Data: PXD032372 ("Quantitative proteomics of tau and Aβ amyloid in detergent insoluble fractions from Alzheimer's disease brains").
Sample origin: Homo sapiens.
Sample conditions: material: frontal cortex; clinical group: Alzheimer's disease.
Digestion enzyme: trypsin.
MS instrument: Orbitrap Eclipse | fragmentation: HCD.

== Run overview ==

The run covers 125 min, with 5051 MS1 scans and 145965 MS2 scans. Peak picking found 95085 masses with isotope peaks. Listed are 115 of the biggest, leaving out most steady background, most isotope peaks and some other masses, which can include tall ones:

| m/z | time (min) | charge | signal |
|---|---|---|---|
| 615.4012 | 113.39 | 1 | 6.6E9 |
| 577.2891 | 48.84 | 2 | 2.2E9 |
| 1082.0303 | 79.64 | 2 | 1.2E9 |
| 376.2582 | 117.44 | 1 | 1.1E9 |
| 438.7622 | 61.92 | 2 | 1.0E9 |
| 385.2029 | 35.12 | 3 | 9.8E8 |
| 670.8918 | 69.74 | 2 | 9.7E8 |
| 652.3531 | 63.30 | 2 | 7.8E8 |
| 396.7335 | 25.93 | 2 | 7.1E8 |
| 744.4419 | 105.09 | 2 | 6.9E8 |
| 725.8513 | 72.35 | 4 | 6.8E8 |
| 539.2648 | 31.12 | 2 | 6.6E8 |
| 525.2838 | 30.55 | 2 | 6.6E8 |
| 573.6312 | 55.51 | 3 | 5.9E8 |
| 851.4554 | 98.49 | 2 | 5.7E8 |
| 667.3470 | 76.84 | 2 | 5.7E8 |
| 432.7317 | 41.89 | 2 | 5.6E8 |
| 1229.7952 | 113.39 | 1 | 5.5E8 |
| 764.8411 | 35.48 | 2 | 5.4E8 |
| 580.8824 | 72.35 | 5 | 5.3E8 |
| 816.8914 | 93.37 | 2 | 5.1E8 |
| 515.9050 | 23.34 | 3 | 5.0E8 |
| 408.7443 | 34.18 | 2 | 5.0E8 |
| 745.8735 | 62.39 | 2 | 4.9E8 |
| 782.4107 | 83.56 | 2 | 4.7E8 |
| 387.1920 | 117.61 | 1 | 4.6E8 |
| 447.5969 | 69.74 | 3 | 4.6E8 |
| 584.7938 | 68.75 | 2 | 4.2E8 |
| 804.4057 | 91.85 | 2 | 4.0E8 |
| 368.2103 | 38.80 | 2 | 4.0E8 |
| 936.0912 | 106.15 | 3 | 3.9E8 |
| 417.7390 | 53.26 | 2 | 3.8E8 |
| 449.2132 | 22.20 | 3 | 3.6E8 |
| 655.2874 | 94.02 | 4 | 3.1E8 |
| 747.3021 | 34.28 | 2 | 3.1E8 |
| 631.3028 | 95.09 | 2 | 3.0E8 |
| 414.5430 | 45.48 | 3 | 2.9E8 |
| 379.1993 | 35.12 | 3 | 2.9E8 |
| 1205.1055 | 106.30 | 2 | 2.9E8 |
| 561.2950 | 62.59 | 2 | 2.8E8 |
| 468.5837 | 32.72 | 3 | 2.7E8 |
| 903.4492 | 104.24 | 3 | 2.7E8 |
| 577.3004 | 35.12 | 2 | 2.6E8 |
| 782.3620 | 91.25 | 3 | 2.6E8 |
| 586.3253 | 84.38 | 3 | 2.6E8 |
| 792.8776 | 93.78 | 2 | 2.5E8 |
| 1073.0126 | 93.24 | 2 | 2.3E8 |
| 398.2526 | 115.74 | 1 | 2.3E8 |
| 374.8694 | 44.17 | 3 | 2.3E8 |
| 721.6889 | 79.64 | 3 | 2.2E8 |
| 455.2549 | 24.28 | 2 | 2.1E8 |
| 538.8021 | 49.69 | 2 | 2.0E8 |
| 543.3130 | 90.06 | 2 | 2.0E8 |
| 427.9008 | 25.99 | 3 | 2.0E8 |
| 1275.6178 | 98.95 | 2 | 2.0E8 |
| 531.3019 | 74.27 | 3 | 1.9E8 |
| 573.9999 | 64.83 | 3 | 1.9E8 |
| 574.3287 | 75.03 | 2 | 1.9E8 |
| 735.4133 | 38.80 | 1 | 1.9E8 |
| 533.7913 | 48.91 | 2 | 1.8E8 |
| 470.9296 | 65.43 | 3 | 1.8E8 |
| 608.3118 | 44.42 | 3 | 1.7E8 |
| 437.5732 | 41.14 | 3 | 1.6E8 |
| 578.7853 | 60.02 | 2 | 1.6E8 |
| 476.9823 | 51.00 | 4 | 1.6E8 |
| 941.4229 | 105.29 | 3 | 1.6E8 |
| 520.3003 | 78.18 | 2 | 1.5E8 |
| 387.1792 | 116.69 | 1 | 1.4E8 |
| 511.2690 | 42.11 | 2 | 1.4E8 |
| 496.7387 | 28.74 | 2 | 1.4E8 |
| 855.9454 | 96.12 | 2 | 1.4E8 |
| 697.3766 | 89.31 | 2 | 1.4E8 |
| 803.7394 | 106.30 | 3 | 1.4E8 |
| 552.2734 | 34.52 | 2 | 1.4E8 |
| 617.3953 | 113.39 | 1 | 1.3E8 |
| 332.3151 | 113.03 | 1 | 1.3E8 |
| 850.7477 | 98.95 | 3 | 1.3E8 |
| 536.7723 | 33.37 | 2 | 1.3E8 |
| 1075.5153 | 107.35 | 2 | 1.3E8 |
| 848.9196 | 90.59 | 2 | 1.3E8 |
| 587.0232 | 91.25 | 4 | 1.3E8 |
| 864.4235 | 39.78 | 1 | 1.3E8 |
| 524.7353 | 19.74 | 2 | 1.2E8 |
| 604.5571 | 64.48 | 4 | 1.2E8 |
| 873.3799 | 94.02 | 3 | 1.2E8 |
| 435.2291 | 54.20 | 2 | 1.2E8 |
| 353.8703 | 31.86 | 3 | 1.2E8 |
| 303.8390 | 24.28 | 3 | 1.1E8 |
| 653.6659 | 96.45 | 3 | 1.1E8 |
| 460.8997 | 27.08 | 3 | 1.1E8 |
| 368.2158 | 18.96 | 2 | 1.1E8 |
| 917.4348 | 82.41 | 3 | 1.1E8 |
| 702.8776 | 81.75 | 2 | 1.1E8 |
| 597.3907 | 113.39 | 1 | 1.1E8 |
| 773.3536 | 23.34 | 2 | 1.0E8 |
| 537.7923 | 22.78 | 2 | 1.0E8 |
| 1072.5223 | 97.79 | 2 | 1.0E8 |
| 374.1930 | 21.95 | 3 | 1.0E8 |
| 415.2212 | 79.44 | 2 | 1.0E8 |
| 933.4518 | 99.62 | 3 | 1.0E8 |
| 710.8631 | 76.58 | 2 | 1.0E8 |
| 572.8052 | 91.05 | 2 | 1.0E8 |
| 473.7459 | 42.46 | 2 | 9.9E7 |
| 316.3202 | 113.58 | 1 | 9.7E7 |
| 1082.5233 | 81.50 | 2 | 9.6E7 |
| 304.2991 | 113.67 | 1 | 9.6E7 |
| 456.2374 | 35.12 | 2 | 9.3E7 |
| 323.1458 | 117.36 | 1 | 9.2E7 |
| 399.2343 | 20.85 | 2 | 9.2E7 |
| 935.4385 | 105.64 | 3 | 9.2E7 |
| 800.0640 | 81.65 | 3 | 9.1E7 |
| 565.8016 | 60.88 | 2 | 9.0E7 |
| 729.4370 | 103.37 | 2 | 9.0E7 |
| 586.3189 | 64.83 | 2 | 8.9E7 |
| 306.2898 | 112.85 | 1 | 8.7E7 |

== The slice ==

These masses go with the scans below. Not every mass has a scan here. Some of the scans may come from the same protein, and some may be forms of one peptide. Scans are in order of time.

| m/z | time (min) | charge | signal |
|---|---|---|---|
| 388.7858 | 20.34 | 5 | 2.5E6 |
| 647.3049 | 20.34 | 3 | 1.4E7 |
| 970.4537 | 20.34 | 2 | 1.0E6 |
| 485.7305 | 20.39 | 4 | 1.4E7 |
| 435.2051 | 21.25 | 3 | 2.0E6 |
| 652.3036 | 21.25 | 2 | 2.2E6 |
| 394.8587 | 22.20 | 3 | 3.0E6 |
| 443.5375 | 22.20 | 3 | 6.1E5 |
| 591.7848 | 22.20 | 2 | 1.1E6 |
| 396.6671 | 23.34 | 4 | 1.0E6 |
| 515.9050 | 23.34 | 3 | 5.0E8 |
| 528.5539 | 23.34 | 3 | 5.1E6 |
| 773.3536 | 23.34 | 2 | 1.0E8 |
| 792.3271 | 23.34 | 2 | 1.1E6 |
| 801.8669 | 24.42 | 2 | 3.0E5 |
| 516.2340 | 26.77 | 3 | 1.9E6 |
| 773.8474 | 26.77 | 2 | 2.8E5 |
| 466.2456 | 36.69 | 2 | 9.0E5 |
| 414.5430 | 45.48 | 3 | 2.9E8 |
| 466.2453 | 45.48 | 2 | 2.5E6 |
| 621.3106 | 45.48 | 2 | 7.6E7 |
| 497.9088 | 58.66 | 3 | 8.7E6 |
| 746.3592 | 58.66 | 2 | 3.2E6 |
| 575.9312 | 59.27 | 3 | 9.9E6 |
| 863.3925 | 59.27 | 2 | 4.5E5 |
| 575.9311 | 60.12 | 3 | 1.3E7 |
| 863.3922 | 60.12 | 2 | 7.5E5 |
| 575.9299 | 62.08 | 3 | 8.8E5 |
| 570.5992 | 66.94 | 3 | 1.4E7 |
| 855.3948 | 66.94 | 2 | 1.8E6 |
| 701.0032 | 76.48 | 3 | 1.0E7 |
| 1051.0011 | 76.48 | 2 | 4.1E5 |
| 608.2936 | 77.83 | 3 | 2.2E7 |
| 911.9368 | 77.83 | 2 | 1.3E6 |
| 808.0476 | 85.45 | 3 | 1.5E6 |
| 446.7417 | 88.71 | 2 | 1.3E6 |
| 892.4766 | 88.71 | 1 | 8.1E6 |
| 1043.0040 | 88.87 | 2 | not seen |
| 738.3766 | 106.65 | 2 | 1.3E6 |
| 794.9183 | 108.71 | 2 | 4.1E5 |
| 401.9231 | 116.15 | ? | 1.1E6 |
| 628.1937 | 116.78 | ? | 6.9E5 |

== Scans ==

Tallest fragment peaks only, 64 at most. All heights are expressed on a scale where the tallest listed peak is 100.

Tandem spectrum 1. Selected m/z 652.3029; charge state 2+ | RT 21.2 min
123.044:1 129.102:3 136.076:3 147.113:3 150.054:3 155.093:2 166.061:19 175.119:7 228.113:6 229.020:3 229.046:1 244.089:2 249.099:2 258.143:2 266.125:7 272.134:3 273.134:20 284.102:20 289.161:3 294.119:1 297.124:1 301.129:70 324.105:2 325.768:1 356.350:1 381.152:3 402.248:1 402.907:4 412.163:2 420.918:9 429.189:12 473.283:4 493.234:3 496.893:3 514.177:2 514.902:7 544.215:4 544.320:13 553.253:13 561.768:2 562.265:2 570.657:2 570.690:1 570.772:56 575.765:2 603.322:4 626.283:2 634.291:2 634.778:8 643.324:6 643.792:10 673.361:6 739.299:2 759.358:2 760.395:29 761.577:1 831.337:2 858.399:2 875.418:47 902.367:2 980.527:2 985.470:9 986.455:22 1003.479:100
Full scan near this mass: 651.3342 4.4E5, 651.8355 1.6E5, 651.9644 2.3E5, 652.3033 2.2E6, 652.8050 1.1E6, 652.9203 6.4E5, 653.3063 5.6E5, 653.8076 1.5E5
Annotation: 175.119 = y_1 | 289.161 = y_2 | 402.248 = y_3 | 473.283 = y_4 | 544.320 = y_5 | 673.361 = y_6 | 760.395 = y_7 | 875.418 = y_8 | 1003.479 = y_9 | 570.772 = y_10++ | 301.129 = b_2 | 429.189 = b_3 | 544.215 = b_4 | 902.367 = b_8 | 272.134 = y_2-NH3 | 858.399 = y_8-NH3 | 985.470 = y_9-H2O | 986.455 = y_9-NH3 | 493.234 = y_9-H2O++ | 561.768 = y_10-H2O++ | 562.265 = y_10-NH3++ | 412.163 = b_3-NH3 | 273.134 = a_2 | 643.792 = prec-NH3++ | 266.125 = int HQ | 381.152 = int HQD | 136.076 = immonium Y
Shortlist:
1. YHQDSEAAINR: 0.99
From: Ferritin heavy chain (FTH1, P02794)

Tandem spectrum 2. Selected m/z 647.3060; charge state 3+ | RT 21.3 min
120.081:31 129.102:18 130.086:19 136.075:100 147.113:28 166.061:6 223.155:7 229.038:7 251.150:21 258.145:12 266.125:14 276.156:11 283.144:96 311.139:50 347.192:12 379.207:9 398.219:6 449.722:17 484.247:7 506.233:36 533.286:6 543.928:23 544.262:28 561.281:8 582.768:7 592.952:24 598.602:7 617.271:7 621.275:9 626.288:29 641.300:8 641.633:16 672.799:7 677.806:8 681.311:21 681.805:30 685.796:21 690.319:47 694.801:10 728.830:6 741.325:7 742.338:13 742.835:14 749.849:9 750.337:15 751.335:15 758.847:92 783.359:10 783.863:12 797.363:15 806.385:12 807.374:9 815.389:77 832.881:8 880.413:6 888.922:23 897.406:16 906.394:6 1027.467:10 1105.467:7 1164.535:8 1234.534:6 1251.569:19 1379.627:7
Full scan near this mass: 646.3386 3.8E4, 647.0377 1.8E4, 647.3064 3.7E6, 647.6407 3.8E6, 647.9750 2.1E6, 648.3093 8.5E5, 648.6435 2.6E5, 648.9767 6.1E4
Annotation: 147.113 = y_1 | 276.156 = y_2 | 347.192 = y_3 | 484.247 = y_4 | 449.722 = y_7++ | 1164.535 = y_9 | 582.768 = y_9++ | 1251.569 = y_10 | 626.288 = y_10++ | 1379.627 = y_11 | 690.319 = y_11++ | 758.847 = y_12++ | 506.233 = y_12+++ | 815.389 = y_13++ | 543.928 = y_13+++ | 888.922 = y_14++ | 592.952 = y_14+++ | 311.139 = b_2 | 561.281 = b_4 | 728.830 = b_11++ | 797.363 = b_12++ | 832.881 = b_13++ | 897.406 = b_14++ | 129.102 = y_1-H2O | 130.086 = y_1-NH3 | 258.145 = y_2-H2O | 1234.534 = y_10-NH3 | 681.311 = y_11-H2O++ | 681.805 = y_11-NH3++ | 750.337 = y_12-NH3++ | 806.385 = y_13-H2O++ | 283.144 = a_2 | 533.286 = a_4 | 641.300 = prec-H2O+++ | 641.633 = prec-NH3+++ | 223.155 = int LH-CO | 251.150 = int LH | 266.125 = int HQ | 379.207 = int LHQ | 398.219 = int FLH | 120.081 = immonium F | 136.075 = immonium Y | 544.262 = y_13+++ M+1
Shortlist:
1. YFLHQSHEEREHAEK: 0.99
From: Ferritin heavy chain (FTH1, P02794)

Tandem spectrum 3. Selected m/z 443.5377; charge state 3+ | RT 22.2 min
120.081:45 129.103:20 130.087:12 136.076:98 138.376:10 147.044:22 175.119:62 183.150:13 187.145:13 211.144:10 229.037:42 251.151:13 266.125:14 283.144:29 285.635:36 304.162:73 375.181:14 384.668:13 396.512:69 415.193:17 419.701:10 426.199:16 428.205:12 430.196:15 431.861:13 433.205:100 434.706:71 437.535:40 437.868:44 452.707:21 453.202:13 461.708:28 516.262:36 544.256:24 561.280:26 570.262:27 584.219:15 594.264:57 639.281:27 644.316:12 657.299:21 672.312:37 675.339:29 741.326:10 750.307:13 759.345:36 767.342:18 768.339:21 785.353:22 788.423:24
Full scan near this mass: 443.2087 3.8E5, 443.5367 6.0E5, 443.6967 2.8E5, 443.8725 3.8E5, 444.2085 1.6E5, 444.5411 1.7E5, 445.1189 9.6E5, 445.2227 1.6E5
Annotation: no ion series assigned
Shortlist: unidentified

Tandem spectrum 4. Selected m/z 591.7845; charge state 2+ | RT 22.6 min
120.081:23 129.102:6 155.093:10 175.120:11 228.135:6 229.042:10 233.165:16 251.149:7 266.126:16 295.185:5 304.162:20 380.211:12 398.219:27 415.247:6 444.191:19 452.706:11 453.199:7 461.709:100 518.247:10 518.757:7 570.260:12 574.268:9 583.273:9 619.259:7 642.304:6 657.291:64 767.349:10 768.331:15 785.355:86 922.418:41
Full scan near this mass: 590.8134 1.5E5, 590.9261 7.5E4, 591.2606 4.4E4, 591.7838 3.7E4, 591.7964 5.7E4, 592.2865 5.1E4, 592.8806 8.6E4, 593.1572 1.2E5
Annotation: 175.120 = y_1 | 304.162 = y_2 | 570.260 = y_4 | 657.291 = y_5 | 785.355 = y_6 | 922.418 = y_7 | 461.709 = y_7++ | 518.247 = y_8++ | 398.219 = b_3 | 767.349 = y_6-H2O | 768.331 = y_6-NH3 | 452.706 = y_7-H2O++ | 453.199 = y_7-NH3++ | 380.211 = b_3-H2O | 233.165 = a_2 | 583.273 = prec-NH3++ | 251.149 = int LH | 266.126 = int HQ | 120.081 = immonium F
Shortlist:
1. FLHQSHEER: 0.99
From: Ferritin heavy chain (FTH1, P02794)

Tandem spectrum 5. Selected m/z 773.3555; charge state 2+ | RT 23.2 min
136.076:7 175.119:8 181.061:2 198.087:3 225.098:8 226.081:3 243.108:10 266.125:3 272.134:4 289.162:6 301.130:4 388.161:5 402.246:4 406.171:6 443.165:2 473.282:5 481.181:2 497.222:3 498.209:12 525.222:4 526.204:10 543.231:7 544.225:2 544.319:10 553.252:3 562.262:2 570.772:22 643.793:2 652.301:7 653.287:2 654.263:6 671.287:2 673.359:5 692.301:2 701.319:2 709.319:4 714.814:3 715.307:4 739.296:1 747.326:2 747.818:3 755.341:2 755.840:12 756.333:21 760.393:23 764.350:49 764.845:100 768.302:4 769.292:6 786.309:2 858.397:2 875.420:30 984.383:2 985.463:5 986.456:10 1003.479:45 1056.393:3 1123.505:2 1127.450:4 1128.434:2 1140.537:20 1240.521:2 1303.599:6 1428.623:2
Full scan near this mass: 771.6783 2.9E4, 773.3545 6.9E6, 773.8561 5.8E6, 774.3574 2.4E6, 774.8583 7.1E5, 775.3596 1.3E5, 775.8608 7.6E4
Compared with scan 1, the neutral mass is about 242.11 Da heavier. Shared peaks include that scan's y_3, y_4, y_5, y_6, y_7, y_8, y_9 and y_10++. Shifted by that mass: that scan's b_2 to 543.231 (b_4 here), b_3 to 671.287 (b_5 here), b_4 to 786.309 (b_6 here).
Annotation: 175.119 = y_1 | 289.162 = y_2 | 402.246 = y_3 | 473.282 = y_4 | 544.319 = y_5 | 673.359 = y_6 | 760.393 = y_7 | 875.420 = y_8 | 1003.479 = y_9 | 1140.537 = y_10 | 570.772 = y_10++ | 1303.599 = y_11 | 652.301 = y_11++ | 709.319 = y_12++ | 243.108 = b_2 | 406.171 = b_3 | 543.231 = b_4 | 671.287 = b_5 | 786.309 = b_6 | 272.134 = y_2-NH3 | 858.397 = y_8-NH3 | 985.463 = y_9-H2O | 986.456 = y_9-NH3 | 1123.505 = y_10-NH3 | 562.262 = y_10-NH3++ | 643.793 = y_11-NH3++ | 225.098 = b_2-H2O | 226.081 = b_2-NH3 | 388.161 = b_3-H2O | 525.222 = b_4-H2O | 526.204 = b_4-NH3 | 654.263 = b_5-NH3 | 768.302 = b_6-H2O | 769.292 = b_6-NH3 | 984.383 = b_8-H2O | 1056.393 = b_9-NH3 | 1240.521 = b_11-NH3 | 764.350 = prec-H2O++ | 764.845 = prec-NH3++ | 266.125 = int HQ | 301.130 = int YH | 136.076 = immonium Y
Shortlist:
1. QNYHQDSEAAINR: 0.99
From: Ferritin heavy chain (FTH1, P02794)

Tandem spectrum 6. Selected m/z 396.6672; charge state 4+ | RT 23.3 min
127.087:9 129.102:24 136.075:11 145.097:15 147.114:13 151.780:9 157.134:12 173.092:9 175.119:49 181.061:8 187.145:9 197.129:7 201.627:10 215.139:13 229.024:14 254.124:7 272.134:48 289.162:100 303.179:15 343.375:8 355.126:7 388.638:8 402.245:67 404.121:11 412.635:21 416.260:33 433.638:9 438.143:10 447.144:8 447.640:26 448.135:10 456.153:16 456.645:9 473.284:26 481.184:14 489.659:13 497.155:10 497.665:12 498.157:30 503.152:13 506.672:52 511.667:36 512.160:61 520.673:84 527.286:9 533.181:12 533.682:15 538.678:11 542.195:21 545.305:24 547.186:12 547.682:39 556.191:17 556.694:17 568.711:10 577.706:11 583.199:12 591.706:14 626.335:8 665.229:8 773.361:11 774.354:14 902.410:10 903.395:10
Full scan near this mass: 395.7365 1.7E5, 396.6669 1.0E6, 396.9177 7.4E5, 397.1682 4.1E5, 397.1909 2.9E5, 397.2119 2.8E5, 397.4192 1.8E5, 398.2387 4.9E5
Relative to scan 5, the neutral mass is about 37.94 Da heavier. Recurring here: scan 5's y_1, y_2, y_3 and y_4.
Annotation: 175.119 = y_1 | 289.162 = y_2 | 402.245 = y_3 | 201.627 = y_3++ | 473.284 = y_4 | 412.635 = b_6++ | 456.153 = b_7++ | 520.673 = b_8++ | 556.191 = b_9++ | 591.706 = b_10++ | 272.134 = y_2-NH3 | 404.121 = b_6-NH3++ | 447.144 = b_7-H2O++ | 447.640 = b_7-NH3++ | 511.667 = b_8-H2O++ | 512.160 = b_8-NH3++ | 547.186 = b_9-H2O++ | 547.682 = b_9-NH3++ | 583.199 = b_10-NH3++ | 136.075 = immonium Y | 556.694 = b_9++ M+1
Shortlist:
1. QNYHQDSEAAINR with a calcium ion in place of two protons (+37.947 Da); the site is not settled: 0.90
From: Ferritin heavy chain (FTH1, P02794)

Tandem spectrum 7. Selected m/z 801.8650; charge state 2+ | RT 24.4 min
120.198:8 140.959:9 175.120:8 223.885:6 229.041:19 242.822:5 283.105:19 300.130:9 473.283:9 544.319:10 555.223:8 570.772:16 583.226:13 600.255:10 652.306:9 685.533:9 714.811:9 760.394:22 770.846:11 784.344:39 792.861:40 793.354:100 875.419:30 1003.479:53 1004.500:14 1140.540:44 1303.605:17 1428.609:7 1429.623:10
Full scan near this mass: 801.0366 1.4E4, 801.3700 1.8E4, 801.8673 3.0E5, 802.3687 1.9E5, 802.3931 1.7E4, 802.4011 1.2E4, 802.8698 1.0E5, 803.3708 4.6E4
Relative to scan 5, this peptide measures about 57.02 Da heavier. The peaks in common include that scan's y_5, y_7, y_8, y_9, y_10, y_10++, y_11 and y_11++. Moved by the same mass: scan 5's b_2 to 300.130, b_4 to 600.255.
Annotation: 175.120 = y_1 | 473.283 = y_4 | 544.319 = y_5 | 760.394 = y_7 | 875.419 = y_8 | 1003.479 = y_9 | 1140.540 = y_10 | 570.772 = y_10++ | 1303.605 = y_11 | 652.306 = y_11++ | 300.130 = b_2 | 600.255 = b_4 | 1428.609 = b_12 | 714.811 = b_12++ | 283.105 = b_2-NH3 | 583.226 = b_4-NH3 | 792.861 = prec-H2O++ | 793.354 = prec-NH3++ | 1429.623 = b_12 M+1
Shortlist:
1. (+57.02)-QNYHQDSEAAINR: 0.50
2. none of these: 0.50
From: Ferritin heavy chain (FTH1, P02794), if the peptide is right

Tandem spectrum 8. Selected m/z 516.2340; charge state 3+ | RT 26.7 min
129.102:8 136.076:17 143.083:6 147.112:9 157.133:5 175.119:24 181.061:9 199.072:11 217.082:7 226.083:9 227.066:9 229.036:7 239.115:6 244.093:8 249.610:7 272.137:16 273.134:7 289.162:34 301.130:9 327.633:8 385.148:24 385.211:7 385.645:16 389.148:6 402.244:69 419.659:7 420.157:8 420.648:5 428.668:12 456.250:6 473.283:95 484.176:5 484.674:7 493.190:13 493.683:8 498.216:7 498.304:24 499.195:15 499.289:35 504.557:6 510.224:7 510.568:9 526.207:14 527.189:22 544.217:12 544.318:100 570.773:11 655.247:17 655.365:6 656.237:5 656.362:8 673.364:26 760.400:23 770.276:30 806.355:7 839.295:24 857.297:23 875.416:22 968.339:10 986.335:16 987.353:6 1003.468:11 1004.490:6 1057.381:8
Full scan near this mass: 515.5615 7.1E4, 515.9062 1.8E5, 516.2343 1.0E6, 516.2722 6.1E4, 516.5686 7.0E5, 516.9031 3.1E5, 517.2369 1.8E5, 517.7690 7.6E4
Compared with scan 5, the neutral mass is about 0.98 Da heavier. Recurring here: scan 5's y_3, y_4, y_5, y_6, y_7, y_8, y_9 and y_10++. Moved by the same mass: scan 5's b_2 to 244.093, b_4 to 544.217.
Annotation: 175.119 = y_1 | 289.162 = y_2 | 402.244 = y_3 | 473.283 = y_4 | 544.318 = y_5 | 673.364 = y_6 | 760.400 = y_7 | 875.416 = y_8 | 1003.468 = y_9 | 570.773 = y_10++ | 244.093 = b_2 | 544.217 = b_4 | 272.137 = y_2-NH3 | 456.250 = y_4-NH3 | 226.083 = b_2-H2O | 227.066 = b_2-NH3 | 389.148 = b_3-H2O | 526.207 = b_4-H2O | 527.189 = b_4-NH3 | 655.247 = b_5-NH3 | 327.633 = b_5-H2O++ | 770.276 = b_6-NH3 | 385.148 = b_6-H2O++ | 385.645 = b_6-NH3++ | 857.297 = b_7-NH3 | 428.668 = b_7-H2O++ | 986.335 = b_8-NH3 | 493.190 = b_8-H2O++ | 493.683 = b_8-NH3++ | 1057.381 = b_9-NH3 | 510.224 = prec-H2O+++ | 143.083 = int AA | 199.072 = int SE-H2O | 217.082 = int SE | 273.134 = int YH-CO | 301.130 = int YH | 136.076 = immonium Y
Shortlist:
1. QN(+0.98)YHQDSEAAINR: 0.99
From: Ferritin heavy chain (FTH1, P02794)

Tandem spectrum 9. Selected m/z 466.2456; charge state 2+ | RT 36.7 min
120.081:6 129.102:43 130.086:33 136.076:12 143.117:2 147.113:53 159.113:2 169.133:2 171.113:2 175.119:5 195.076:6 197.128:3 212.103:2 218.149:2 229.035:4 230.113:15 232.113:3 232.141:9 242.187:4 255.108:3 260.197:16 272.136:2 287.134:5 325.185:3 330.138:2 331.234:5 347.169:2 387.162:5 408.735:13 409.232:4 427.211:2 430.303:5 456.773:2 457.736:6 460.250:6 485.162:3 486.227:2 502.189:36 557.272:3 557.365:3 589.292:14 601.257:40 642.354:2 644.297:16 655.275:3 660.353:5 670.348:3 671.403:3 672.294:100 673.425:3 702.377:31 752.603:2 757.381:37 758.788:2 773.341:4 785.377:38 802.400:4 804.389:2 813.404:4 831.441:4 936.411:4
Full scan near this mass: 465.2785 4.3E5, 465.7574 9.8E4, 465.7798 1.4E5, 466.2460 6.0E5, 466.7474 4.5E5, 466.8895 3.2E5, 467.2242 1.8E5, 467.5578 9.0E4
Annotation: 147.113 = y_1 | 260.197 = y_2 | 331.234 = y_3 | 430.303 = y_4 | 660.353 = y_6 | 408.735 = y_7++ | 272.136 = b_2 | 387.162 = b_3 | 502.189 = b_4 | 601.257 = b_5 | 672.294 = b_6 | 785.377 = b_7 | 129.102 = y_1-H2O | 130.086 = y_1-NH3 | 242.187 = y_2-H2O | 255.108 = b_2-NH3 | 485.162 = b_4-NH3 | 644.297 = a_6 | 757.381 = a_7 | 457.736 = prec-NH3++ | 143.117 = int VA-CO | 171.113 = int VA | 486.227 = int RDDV
Shortlist:
1. DRDDVALK: 0.99
From: Ferritin heavy chain (FTH1, P02794)

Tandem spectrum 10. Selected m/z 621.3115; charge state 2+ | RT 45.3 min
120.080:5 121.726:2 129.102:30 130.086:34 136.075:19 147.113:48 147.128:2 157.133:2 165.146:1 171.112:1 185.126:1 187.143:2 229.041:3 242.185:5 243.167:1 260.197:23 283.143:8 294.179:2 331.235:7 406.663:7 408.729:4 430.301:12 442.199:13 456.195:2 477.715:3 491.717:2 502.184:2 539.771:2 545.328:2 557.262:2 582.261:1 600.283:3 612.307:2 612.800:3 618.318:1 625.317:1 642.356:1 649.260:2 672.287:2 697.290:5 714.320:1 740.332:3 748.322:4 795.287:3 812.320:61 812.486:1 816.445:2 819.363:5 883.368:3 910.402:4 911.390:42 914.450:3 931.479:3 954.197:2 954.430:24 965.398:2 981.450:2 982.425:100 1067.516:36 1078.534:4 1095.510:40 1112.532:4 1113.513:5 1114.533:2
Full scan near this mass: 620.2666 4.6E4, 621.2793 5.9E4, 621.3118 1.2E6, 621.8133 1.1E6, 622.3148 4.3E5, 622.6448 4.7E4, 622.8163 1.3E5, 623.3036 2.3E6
Compared with scan 9, this peptide measures about 310.13 Da heavier. Shared peaks include that scan's y_1, y_2, y_3, y_4 and y_7++. Moved by the same mass: scan 9's b_2 to 582.261 (b_4 here), b_3 to 697.290 (b_5 here), b_4 to 812.320 (b_6 here), b_5 to 911.390 (b_7 here), b_6 to 982.425 (b_8 here).
Annotation: 147.113 = y_1 | 260.197 = y_2 | 331.235 = y_3 | 430.301 = y_4 | 545.328 = y_5 | 816.445 = y_7 | 408.729 = y_7++ | 931.479 = y_8 | 1078.534 = y_9 | 539.771 = y_9++ | 582.261 = b_4 | 697.290 = b_5 | 812.320 = b_6 | 406.663 = b_6++ | 911.390 = b_7 | 456.195 = b_7++ | 982.425 = b_8 | 491.717 = b_8++ | 1095.510 = b_9 | 129.102 = y_1-H2O | 130.086 = y_1-NH3 | 242.185 = y_2-H2O | 243.167 = y_2-NH3 | 642.356 = y_6-H2O | 914.450 = y_8-NH3 | 795.287 = b_6-NH3 | 965.398 = b_8-NH3 | 283.143 = a_2 | 954.430 = a_8 | 1067.516 = a_9 | 612.307 = prec-H2O++ | 612.800 = prec-NH3++ | 157.133 = int AL-CO | 171.112 = int VA | 185.126 = int AL | 502.184 = int DRDD | 120.080 = immonium F | 136.075 = immonium Y
Shortlist:
1. YFDRDDVALK: 0.99
From: Ferritin heavy chain (FTH1, P02794)

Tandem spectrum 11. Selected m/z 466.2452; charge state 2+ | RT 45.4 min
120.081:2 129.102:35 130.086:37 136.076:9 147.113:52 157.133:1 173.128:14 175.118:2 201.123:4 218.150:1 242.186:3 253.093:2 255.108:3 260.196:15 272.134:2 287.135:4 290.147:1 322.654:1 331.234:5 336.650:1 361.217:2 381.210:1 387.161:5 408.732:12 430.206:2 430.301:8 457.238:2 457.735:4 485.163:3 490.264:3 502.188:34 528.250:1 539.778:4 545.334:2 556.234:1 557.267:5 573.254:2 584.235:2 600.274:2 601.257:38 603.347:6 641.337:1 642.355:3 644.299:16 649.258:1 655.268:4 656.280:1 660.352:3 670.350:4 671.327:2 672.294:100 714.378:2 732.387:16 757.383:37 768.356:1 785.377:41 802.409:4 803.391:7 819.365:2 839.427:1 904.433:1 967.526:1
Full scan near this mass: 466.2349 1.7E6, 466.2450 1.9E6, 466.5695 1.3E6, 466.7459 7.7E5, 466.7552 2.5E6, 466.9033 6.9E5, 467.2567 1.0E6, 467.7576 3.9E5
The same precursor as scan 9, but 9 min later. The peaks in common include scan 9's b_6, b_7, y_1, y_2, y_3, y_4, y_6 and y_7++.
Annotation: 147.113 = y_1 | 260.196 = y_2 | 331.234 = y_3 | 430.301 = y_4 | 545.334 = y_5 | 660.352 = y_6 | 408.732 = y_7++ | 272.134 = b_2 | 387.161 = b_3 | 502.188 = b_4 | 601.257 = b_5 | 672.294 = b_6 | 336.650 = b_6++ | 785.377 = b_7 | 129.102 = y_1-H2O | 130.086 = y_1-NH3 | 242.186 = y_2-H2O | 255.108 = b_2-NH3 | 485.163 = b_4-NH3 | 584.235 = b_5-NH3 | 655.268 = b_6-NH3 | 768.356 = b_7-NH3 | 644.299 = a_6 | 757.383 = a_7 | 457.238 = prec-H2O++ | 457.735 = prec-NH3++
Shortlist:
1. DRDDVALK: 0.99
From: Ferritin heavy chain (FTH1, P02794)

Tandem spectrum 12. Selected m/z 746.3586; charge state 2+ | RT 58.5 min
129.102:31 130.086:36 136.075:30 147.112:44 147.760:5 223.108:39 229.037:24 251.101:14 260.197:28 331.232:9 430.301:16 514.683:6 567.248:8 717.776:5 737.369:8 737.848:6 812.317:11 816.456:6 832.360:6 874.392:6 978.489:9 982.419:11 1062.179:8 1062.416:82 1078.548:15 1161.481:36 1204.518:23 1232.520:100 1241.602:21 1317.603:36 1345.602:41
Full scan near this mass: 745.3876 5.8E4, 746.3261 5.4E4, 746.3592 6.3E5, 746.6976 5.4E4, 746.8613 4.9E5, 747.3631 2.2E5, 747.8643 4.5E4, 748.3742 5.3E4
Compared with scan 10, the neutral mass is about 250.09 Da heavier. Recurring here: scan 10's y_1, y_2, y_3, y_4, y_7 and y_9. Shifted by that mass: that scan's b_4 to 832.360 (b_6 here), b_6 to 1062.416 (b_8 here), b_7 to 1161.481 (b_9 here), b_8 to 1232.520 (b_10 here), b_9 to 1345.602 (b_11 here).
Annotation: 147.112 = y_1 | 260.197 = y_2 | 331.232 = y_3 | 430.301 = y_4 | 816.456 = y_7 | 1078.548 = y_9 | 1241.602 = y_10 | 251.101 = b_2 | 832.360 = b_6 | 1062.416 = b_8 | 1161.481 = b_9 | 1232.520 = b_10 | 1345.602 = b_11 | 129.102 = y_1-H2O | 130.086 = y_1-NH3 | 223.108 = a_2 | 1204.518 = a_10 | 1317.603 = a_11 | 737.848 = prec-NH3++ | 136.075 = immonium Y
Shortlist:
1. SYYFDRDDVALK: 0.99
From: Ferritin heavy chain (FTH1, P02794)

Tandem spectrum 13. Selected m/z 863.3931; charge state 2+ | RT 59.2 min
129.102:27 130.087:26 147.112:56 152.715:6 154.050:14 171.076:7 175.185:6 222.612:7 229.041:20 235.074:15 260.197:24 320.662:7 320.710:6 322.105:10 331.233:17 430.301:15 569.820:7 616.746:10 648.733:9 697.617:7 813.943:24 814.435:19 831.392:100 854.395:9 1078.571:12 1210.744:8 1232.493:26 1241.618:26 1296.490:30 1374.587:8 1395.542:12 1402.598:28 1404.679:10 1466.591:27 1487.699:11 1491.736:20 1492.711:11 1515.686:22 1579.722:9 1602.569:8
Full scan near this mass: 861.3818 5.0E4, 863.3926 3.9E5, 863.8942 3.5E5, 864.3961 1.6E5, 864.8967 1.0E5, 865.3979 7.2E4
Relative to scan 12, the neutral mass is about 234.07 Da heavier. The peaks in common include that scan's y_1, y_2, y_3, y_4, y_9 and y_10. Shifted by that mass: scan 12's b_8 to 1296.490 (b_10 here), b_9 to 1395.542 (b_11 here), b_10 to 1466.591 (b_12 here).
Annotation: 147.112 = y_1 | 260.197 = y_2 | 331.233 = y_3 | 430.301 = y_4 | 1078.571 = y_9 | 1241.618 = y_10 | 1404.679 = y_11 | 1491.736 = y_12 | 235.074 = b_2 | 322.105 = b_3 | 1296.490 = b_10 | 648.733 = b_10++ | 1395.542 = b_11 | 1466.591 = b_12 | 129.102 = y_1-H2O | 130.087 = y_1-NH3 | 171.076 = b_2-CH4SO | 1402.598 = b_12-CH4SO | 831.392 = prec-CH4SO++ | 854.395 = prec-H2O++
Shortlist:
1. SM(+15.99)SYYFDRDDVALK: 0.99
From: Ferritin heavy chain (FTH1, P02794)

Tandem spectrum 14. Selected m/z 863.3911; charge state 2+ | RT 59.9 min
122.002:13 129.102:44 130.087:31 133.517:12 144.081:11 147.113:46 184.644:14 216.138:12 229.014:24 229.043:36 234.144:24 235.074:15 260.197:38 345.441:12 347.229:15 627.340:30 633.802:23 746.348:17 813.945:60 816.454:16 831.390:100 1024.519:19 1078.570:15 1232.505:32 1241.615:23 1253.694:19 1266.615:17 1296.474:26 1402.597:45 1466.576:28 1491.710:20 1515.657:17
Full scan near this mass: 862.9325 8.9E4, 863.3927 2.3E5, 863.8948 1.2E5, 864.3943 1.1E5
Same precursor as scan 13. Recurring here: that scan's b_2, b_10, b_12, y_1, y_2, y_9, y_10 and y_12.
Annotation: 147.113 = y_1 | 260.197 = y_2 | 816.454 = y_7 | 1078.570 = y_9 | 1241.615 = y_10 | 1491.710 = y_12 | 746.348 = y_12++ | 235.074 = b_2 | 1296.474 = b_10 | 1466.576 = b_12 | 129.102 = y_1-H2O | 130.087 = y_1-NH3 | 1402.597 = b_12-CH4SO | 831.390 = prec-CH4SO++
Shortlist:
1. SM(+15.99)SYYFDRDDVALK: 0.99
From: Ferritin heavy chain (FTH1, P02794)

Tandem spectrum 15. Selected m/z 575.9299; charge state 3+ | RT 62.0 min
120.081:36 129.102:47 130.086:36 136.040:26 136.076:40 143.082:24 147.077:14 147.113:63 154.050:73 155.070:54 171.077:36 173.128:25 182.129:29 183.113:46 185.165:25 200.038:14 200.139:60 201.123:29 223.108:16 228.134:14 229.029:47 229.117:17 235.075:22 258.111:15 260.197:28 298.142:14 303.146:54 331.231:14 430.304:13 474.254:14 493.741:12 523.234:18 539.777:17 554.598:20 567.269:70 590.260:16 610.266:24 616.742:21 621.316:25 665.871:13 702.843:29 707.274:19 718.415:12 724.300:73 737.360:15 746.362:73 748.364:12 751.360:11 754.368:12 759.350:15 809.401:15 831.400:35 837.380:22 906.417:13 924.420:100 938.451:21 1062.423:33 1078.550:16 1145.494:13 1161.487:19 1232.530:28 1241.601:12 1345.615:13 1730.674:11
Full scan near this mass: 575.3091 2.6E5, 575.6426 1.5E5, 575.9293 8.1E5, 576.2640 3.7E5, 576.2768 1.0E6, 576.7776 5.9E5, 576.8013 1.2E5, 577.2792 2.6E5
Same neutral mass as scan 14, in a different charge state, but 2 min later. The peaks in common include scan 14's b_2, y_1, y_2, y_9, y_10 and y_12++.
Annotation: 147.113 = y_1 | 260.197 = y_2 | 331.231 = y_3 | 430.304 = y_4 | 1078.550 = y_9 | 539.777 = y_9++ | 1241.601 = y_10 | 621.316 = y_10++ | 702.843 = y_11++ | 746.362 = y_12++ | 235.075 = b_2 | 129.102 = y_1-H2O | 130.086 = y_1-NH3 | 737.360 = y_12-H2O++ | 171.077 = b_2-CH4SO | 554.598 = prec-CH4SO+++ | 120.081 = immonium F | 136.076 = immonium Y
Shortlist:
1. SM(+15.99)SYYFDRDDVALK: 0.99
From: Ferritin heavy chain (FTH1, P02794)

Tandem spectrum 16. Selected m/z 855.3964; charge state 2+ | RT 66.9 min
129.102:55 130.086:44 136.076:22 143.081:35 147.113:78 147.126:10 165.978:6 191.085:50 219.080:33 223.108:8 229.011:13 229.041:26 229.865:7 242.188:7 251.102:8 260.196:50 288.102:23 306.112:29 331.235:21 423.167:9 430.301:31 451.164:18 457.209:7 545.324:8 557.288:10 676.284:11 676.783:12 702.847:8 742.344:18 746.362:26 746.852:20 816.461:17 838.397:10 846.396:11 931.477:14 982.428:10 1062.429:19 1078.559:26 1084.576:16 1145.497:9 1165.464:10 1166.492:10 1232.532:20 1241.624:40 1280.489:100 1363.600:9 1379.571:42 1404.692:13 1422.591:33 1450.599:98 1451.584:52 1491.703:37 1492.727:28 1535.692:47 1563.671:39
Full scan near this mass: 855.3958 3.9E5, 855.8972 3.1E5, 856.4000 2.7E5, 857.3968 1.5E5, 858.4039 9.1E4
Compared with scan 14, this peptide measures about 15.99 Da lighter. Shared peaks include scan 14's y_1, y_2, y_7, y_9, y_10, y_12 and y_12++. Shifted by that mass: scan 14's b_2 to 219.080, b_10 to 1280.489, b_12 to 1450.599.
Annotation: 147.113 = y_1 | 260.196 = y_2 | 331.235 = y_3 | 430.301 = y_4 | 545.324 = y_5 | 816.461 = y_7 | 931.477 = y_8 | 1078.559 = y_9 | 1241.624 = y_10 | 1404.692 = y_11 | 702.847 = y_11++ | 1491.703 = y_12 | 746.362 = y_12++ | 219.080 = b_2 | 306.112 = b_3 | 1165.464 = b_9 | 1280.489 = b_10 | 1379.571 = b_11 | 1450.599 = b_12 | 1563.671 = b_13 | 129.102 = y_1-H2O | 130.086 = y_1-NH3 | 242.188 = y_2-H2O | 288.102 = b_3-H2O | 451.164 = b_4-H2O | 191.085 = a_2 | 1535.692 = a_13 | 846.396 = prec-H2O++ | 223.108 = int SY-CO | 251.102 = int SY | 136.076 = immonium Y
Shortlist:
1. SMSYYFDRDDVALK: 0.99
From: Ferritin heavy chain (FTH1, P02794)

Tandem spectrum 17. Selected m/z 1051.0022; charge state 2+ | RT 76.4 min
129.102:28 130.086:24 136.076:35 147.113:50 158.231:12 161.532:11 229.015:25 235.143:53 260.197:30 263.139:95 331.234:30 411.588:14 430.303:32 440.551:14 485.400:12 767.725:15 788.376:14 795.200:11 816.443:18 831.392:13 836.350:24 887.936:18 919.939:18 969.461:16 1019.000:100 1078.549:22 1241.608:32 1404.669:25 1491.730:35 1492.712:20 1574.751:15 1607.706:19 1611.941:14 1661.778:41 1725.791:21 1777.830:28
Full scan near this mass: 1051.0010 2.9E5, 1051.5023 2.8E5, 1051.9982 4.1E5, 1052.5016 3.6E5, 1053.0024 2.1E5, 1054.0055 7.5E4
Against scan 13, the neutral mass is about 375.22 Da heavier. Shared peaks include that scan's y_1, y_2, y_3, y_4, y_9, y_10, y_11 and y_12. Shifted by that mass, divided by the ion's charge: that scan's b_10++ to 836.350 (b_13++ here).
Annotation: 147.113 = y_1 | 260.197 = y_2 | 331.234 = y_3 | 430.303 = y_4 | 816.443 = y_7 | 1078.549 = y_9 | 1241.608 = y_10 | 1404.669 = y_11 | 1491.730 = y_12 | 1725.791 = y_14 | 919.939 = y_15++ | 263.139 = b_2 | 836.350 = b_13++ | 129.102 = y_1-H2O | 130.086 = y_1-NH3 | 1574.751 = y_13-CH4SO | 1661.778 = y_14-CH4SO | 887.936 = y_15-CH4SO++ | 1607.706 = b_13-CH4SO | 235.143 = a_2 | 1019.000 = prec-CH4SO++ | 136.076 = immonium Y
Shortlist:
1. VYLSM(+15.99)SYYFDRDDVALK: 0.99
From: Ferritin heavy chain (FTH1, P02794)

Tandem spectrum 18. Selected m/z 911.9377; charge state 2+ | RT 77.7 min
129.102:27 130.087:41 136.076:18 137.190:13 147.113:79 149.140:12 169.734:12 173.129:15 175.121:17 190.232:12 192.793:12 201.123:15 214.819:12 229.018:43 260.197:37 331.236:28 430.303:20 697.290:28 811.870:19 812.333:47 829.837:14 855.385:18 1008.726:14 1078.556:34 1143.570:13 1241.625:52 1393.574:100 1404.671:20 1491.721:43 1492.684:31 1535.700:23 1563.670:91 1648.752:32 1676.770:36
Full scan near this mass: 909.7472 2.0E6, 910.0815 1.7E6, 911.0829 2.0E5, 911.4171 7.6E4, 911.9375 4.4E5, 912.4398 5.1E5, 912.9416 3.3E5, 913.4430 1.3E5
Compared with scan 16, this peptide measures about 113.08 Da heavier. Recurring here: scan 16's y_1, y_2, y_3, y_4, y_9, y_10, y_11 and y_12. Shifted by that mass: that scan's b_10 to 1393.574 (b_11 here), b_12 to 1563.670 (b_13 here), b_13 to 1676.770 (b_14 here).
Annotation: 147.113 = y_1 | 260.197 = y_2 | 331.236 = y_3 | 430.303 = y_4 | 1078.556 = y_9 | 1241.625 = y_10 | 1404.671 = y_11 | 1491.721 = y_12 | 811.870 = y_13++ | 855.385 = y_14++ | 201.123 = b_2 | 1393.574 = b_11 | 697.290 = b_11++ | 1563.670 = b_13 | 1676.770 = b_14 | 129.102 = y_1-H2O | 130.087 = y_1-NH3 | 173.129 = a_2 | 136.076 = immonium Y
Shortlist:
1. LSMSYYFDRDDVALK: 0.99
From: Ferritin heavy chain (FTH1, P02794)

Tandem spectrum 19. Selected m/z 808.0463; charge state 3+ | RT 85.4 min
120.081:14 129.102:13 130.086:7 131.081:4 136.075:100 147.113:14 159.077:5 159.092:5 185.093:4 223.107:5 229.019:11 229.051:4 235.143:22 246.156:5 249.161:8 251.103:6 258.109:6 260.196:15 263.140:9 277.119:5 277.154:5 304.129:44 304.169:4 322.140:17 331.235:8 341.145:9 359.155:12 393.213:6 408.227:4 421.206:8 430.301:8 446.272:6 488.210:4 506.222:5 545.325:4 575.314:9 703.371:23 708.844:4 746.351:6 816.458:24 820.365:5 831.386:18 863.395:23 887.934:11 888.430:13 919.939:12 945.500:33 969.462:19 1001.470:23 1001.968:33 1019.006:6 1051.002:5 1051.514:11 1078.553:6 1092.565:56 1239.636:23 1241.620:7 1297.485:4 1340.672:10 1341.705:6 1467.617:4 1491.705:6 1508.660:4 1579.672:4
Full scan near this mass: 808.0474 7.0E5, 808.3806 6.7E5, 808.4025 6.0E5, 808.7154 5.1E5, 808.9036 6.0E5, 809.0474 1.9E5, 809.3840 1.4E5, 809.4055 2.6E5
Compared with scan 17, this peptide measures about 321.13 Da heavier. The peaks in common include that scan's y_2, y_3, y_4, y_7, y_9, y_10, y_12 and y_15++.
Annotation: 147.113 = y_1 | 260.196 = y_2 | 331.235 = y_3 | 430.301 = y_4 | 545.325 = y_5 | 816.458 = y_7 | 1078.553 = y_9 | 1241.620 = y_10 | 1491.705 = y_12 | 746.351 = y_12++ | 863.395 = y_14++ | 919.939 = y_15++ | 1001.470 = y_16++ | 1051.002 = y_17++ | 159.077 = b_2 | 322.140 = b_3 | 421.206 = b_4 | 129.102 = y_1-H2O | 130.086 = y_1-NH3 | 887.934 = y_15-CH4SO++ | 969.462 = y_16-CH4SO++ | 1019.006 = y_17-CH4SO++ | 304.129 = b_3-H2O | 131.081 = a_2 | 393.213 = a_4 | 223.107 = int SY-CO | 235.143 = int YV-CO | 249.161 = int YL-CO | 251.103 = int SY | 263.140 = int YV | 277.154 = int YL | 120.081 = immonium F | 136.075 = immonium Y | 888.430 = y_15-CH4SO++ M+1 | 1001.968 = y_16++ M+1
Shortlist:
1. ASYVYLSM(+15.99)SYYFDRDDVALK: 0.99
From: Ferritin heavy chain (FTH1, P02794)

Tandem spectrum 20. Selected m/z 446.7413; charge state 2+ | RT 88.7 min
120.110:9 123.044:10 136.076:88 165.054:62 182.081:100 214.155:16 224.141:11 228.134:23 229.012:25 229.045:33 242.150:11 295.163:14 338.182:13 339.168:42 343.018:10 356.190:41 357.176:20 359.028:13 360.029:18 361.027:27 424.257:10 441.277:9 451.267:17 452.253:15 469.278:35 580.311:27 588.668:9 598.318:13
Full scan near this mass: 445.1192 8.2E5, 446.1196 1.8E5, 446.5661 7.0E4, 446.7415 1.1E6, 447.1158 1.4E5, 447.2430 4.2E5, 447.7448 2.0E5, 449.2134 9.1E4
Annotation: 182.081 = y_1 | 295.163 = y_2 | 242.150 = b_2 | 356.190 = b_3 | 469.278 = b_4 | 598.318 = b_5 | 224.141 = b_2-H2O | 338.182 = b_3-H2O | 339.168 = b_3-NH3 | 451.267 = b_4-H2O | 452.253 = b_4-NH3 | 580.311 = b_5-H2O | 214.155 = a_2 | 228.134 = int IN | 357.176 = int NLE | 136.076 = immonium Y
Shortlist:
1. QINLELY: 0.98
From: Ferritin heavy chain (FTH1, P02794) (or a close relative)

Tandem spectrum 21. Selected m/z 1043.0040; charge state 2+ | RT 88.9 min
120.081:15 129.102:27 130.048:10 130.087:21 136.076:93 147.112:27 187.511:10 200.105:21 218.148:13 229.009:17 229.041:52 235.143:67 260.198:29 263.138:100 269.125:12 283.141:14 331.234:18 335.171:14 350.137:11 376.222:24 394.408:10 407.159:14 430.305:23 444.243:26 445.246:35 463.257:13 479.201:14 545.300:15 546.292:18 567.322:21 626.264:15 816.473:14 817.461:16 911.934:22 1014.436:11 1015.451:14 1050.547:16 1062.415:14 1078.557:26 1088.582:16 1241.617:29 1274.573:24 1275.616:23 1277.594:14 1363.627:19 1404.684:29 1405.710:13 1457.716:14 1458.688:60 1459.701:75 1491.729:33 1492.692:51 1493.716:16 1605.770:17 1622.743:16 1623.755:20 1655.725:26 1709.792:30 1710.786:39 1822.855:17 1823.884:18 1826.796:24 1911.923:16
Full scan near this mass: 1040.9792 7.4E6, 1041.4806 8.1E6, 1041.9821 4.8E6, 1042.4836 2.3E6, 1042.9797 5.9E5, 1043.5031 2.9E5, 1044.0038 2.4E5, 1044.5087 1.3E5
Relative to scan 17, the neutral mass is about 16.00 Da lighter. Recurring here: that scan's y_1, y_2, y_3, y_4, y_9, y_10, y_11 and y_12. Moved by the same mass, divided by the ion's charge: that scan's y_14 to 1709.792, y_15++ to 911.934.
Annotation: 147.112 = y_1 | 260.198 = y_2 | 331.234 = y_3 | 430.305 = y_4 | 816.473 = y_7 | 1078.557 = y_9 | 1241.617 = y_10 | 1404.684 = y_11 | 1491.729 = y_12 | 1622.743 = y_13 | 1709.792 = y_14 | 1822.855 = y_15 | 911.934 = y_15++ | 263.138 = b_2 | 376.222 = b_3 | 463.257 = b_4 | 1655.725 = b_13 | 129.102 = y_1-H2O | 130.087 = y_1-NH3 | 445.246 = b_4-H2O | 235.143 = a_2 | 120.081 = immonium F | 136.076 = immonium Y | 1623.755 = y_13 M+1 | 1710.786 = y_14 M+1
Shortlist:
1. VYLSMSYYFDRDDVALK: 0.99
From: Ferritin heavy chain (FTH1, P02794)

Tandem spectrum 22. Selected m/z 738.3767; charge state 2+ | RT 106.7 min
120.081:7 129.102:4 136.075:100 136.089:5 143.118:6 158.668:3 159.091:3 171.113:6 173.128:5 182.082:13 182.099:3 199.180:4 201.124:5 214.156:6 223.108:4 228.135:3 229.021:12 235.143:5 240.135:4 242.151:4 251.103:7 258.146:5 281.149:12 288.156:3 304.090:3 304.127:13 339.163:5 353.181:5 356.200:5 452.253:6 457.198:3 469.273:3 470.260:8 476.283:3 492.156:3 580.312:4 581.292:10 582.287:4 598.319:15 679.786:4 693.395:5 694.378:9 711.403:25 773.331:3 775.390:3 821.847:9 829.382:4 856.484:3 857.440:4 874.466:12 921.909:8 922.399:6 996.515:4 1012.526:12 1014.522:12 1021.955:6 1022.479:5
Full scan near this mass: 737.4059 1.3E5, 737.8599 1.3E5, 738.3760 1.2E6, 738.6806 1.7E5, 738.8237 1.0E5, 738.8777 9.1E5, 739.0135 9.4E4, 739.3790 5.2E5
Relative to scan 20, the neutral mass is about 583.27 Da heavier. The peaks in common include scan 20's b_2, b_4, b_5 and y_1.
Annotation: 182.082 = y_1 | 281.149 = y_2 | 242.151 = b_2 | 469.273 = b_4 | 598.319 = b_5 | 711.403 = b_6 | 874.466 = b_7 | 339.163 = b_3-NH3 | 452.253 = b_4-NH3 | 580.312 = b_5-H2O | 581.292 = b_5-NH3 | 693.395 = b_6-H2O | 694.378 = b_6-NH3 | 857.440 = b_7-NH3 | 1014.522 = b_9-H2O | 214.156 = a_2 | 223.108 = int SY-CO | 228.135 = int IN | 251.103 = int SY | 470.260 = int INLE | 136.075 = immonium Y
Shortlist:
1. QINLELYASYVY: 0.99
From: Ferritin heavy chain (FTH1, P02794) (or a close relative)

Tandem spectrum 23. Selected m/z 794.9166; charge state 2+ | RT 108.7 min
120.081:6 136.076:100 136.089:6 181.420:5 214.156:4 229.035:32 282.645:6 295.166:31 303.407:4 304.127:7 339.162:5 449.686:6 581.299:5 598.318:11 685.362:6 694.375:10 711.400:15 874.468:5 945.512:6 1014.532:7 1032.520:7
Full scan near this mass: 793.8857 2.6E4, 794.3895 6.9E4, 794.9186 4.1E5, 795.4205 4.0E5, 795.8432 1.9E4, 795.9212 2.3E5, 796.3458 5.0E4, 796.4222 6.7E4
Relative to scan 22, the neutral mass is about 113.08 Da heavier. Shared peaks include scan 22's b_5, b_6 and b_7. Shifted by that mass: scan 22's y_1 to 295.166 (y_2 here).
Annotation: 295.166 = y_2 | 598.318 = b_5 | 711.400 = b_6 | 874.468 = b_7 | 945.512 = b_8 | 1032.520 = b_9 | 339.162 = b_3-NH3 | 581.299 = b_5-NH3 | 694.375 = b_6-NH3 | 1014.532 = b_9-H2O | 214.156 = a_2 | 136.076 = immonium Y
Shortlist:
1. QINLELYASYVYL: 0.99
From: Ferritin heavy chain (FTH1, P02794) (or a close relative)

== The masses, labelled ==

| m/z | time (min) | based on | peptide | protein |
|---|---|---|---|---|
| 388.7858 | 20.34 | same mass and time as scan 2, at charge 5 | YFLHQSHEEREHAEK | FTH1 |
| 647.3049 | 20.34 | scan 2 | YFLHQSHEEREHAEK | FTH1 |
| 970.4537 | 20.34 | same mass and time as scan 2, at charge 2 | YFLHQSHEEREHAEK | FTH1 |
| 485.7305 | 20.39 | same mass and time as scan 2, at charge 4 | YFLHQSHEEREHAEK | FTH1 |
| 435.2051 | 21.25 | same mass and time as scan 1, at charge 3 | YHQDSEAAINR | FTH1 |
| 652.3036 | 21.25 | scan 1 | YHQDSEAAINR | FTH1 |
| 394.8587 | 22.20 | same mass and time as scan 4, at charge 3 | FLHQSHEER | FTH1 |
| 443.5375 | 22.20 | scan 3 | not assigned | - |
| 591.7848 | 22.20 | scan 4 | FLHQSHEER | FTH1 |
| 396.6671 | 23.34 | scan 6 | QNYHQDSEAAINR, carrying a calcium ion in place of two protons (+37.947 Da) at an undetermined site | FTH1 |
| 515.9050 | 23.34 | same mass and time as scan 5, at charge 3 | QNYHQDSEAAINR | FTH1 |
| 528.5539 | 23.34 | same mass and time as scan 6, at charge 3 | QNYHQDSEAAINR, carrying a calcium ion in place of two protons (+37.947 Da) at an undetermined site | FTH1 |
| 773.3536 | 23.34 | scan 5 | QNYHQDSEAAINR | FTH1 |
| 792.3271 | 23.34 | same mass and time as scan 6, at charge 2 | QNYHQDSEAAINR + a calcium ion in place of two protons (+37.947 Da) (site open) | FTH1 |
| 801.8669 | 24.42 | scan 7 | (+57.02)-QNYHQDSEAAINR (uncertain) | FTH1, if the peptide is right |
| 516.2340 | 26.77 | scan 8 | QN(+0.98)YHQDSEAAINR | FTH1 |
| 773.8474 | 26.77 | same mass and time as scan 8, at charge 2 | QN(+0.98)YHQDSEAAINR | FTH1 |
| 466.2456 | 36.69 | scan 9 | DRDDVALK | FTH1 |
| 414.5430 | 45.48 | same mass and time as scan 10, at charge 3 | YFDRDDVALK | FTH1 |
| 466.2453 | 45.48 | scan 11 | DRDDVALK | FTH1 |
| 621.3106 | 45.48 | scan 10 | YFDRDDVALK | FTH1 |
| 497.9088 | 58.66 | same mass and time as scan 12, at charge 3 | SYYFDRDDVALK | FTH1 |
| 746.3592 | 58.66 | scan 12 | SYYFDRDDVALK | FTH1 |
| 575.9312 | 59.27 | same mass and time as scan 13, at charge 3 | SM(+15.99)SYYFDRDDVALK | FTH1 |
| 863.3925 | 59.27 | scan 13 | SM(+15.99)SYYFDRDDVALK | FTH1 |
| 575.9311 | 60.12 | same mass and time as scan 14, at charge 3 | SM(+15.99)SYYFDRDDVALK | FTH1 |
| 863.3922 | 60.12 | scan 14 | SM(+15.99)SYYFDRDDVALK | FTH1 |
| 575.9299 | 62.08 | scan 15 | SM(+15.99)SYYFDRDDVALK | FTH1 |
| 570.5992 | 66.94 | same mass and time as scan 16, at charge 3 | SMSYYFDRDDVALK | FTH1 |
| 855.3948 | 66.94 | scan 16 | SMSYYFDRDDVALK | FTH1 |
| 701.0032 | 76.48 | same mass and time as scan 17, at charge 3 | VYLSM(+15.99)SYYFDRDDVALK | FTH1 |
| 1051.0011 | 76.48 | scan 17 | VYLSM(+15.99)SYYFDRDDVALK | FTH1 |
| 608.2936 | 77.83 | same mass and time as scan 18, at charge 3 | LSMSYYFDRDDVALK | FTH1 |
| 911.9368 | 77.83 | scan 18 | LSMSYYFDRDDVALK | FTH1 |
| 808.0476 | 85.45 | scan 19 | ASYVYLSM(+15.99)SYYFDRDDVALK | FTH1 |
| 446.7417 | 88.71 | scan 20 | QINLELY | FTH1 (or a close relative) |
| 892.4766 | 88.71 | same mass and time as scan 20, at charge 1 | QINLELY | FTH1 (or a close relative) |
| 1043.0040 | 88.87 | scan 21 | VYLSMSYYFDRDDVALK | FTH1 |
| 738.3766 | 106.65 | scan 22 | QINLELYASYVY | FTH1 (or a close relative) |
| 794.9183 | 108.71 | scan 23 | QINLELYASYVYL | FTH1 (or a close relative) |
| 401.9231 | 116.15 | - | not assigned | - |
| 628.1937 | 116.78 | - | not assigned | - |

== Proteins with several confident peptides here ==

- Scans 1, 2, 4, 5, 6, 8, 9, 10, 11, 12, 13, 14, 15, 16, 17, 18, 19, 20, 21, 22 and 23: 14 peptides of Ferritin heavy chain (FTH1, P02794). These scans cover residues 11-50 and 55-69 of its 183 residues. 3 of the peptides could also come from a close relative. Scan 7 may belong here too.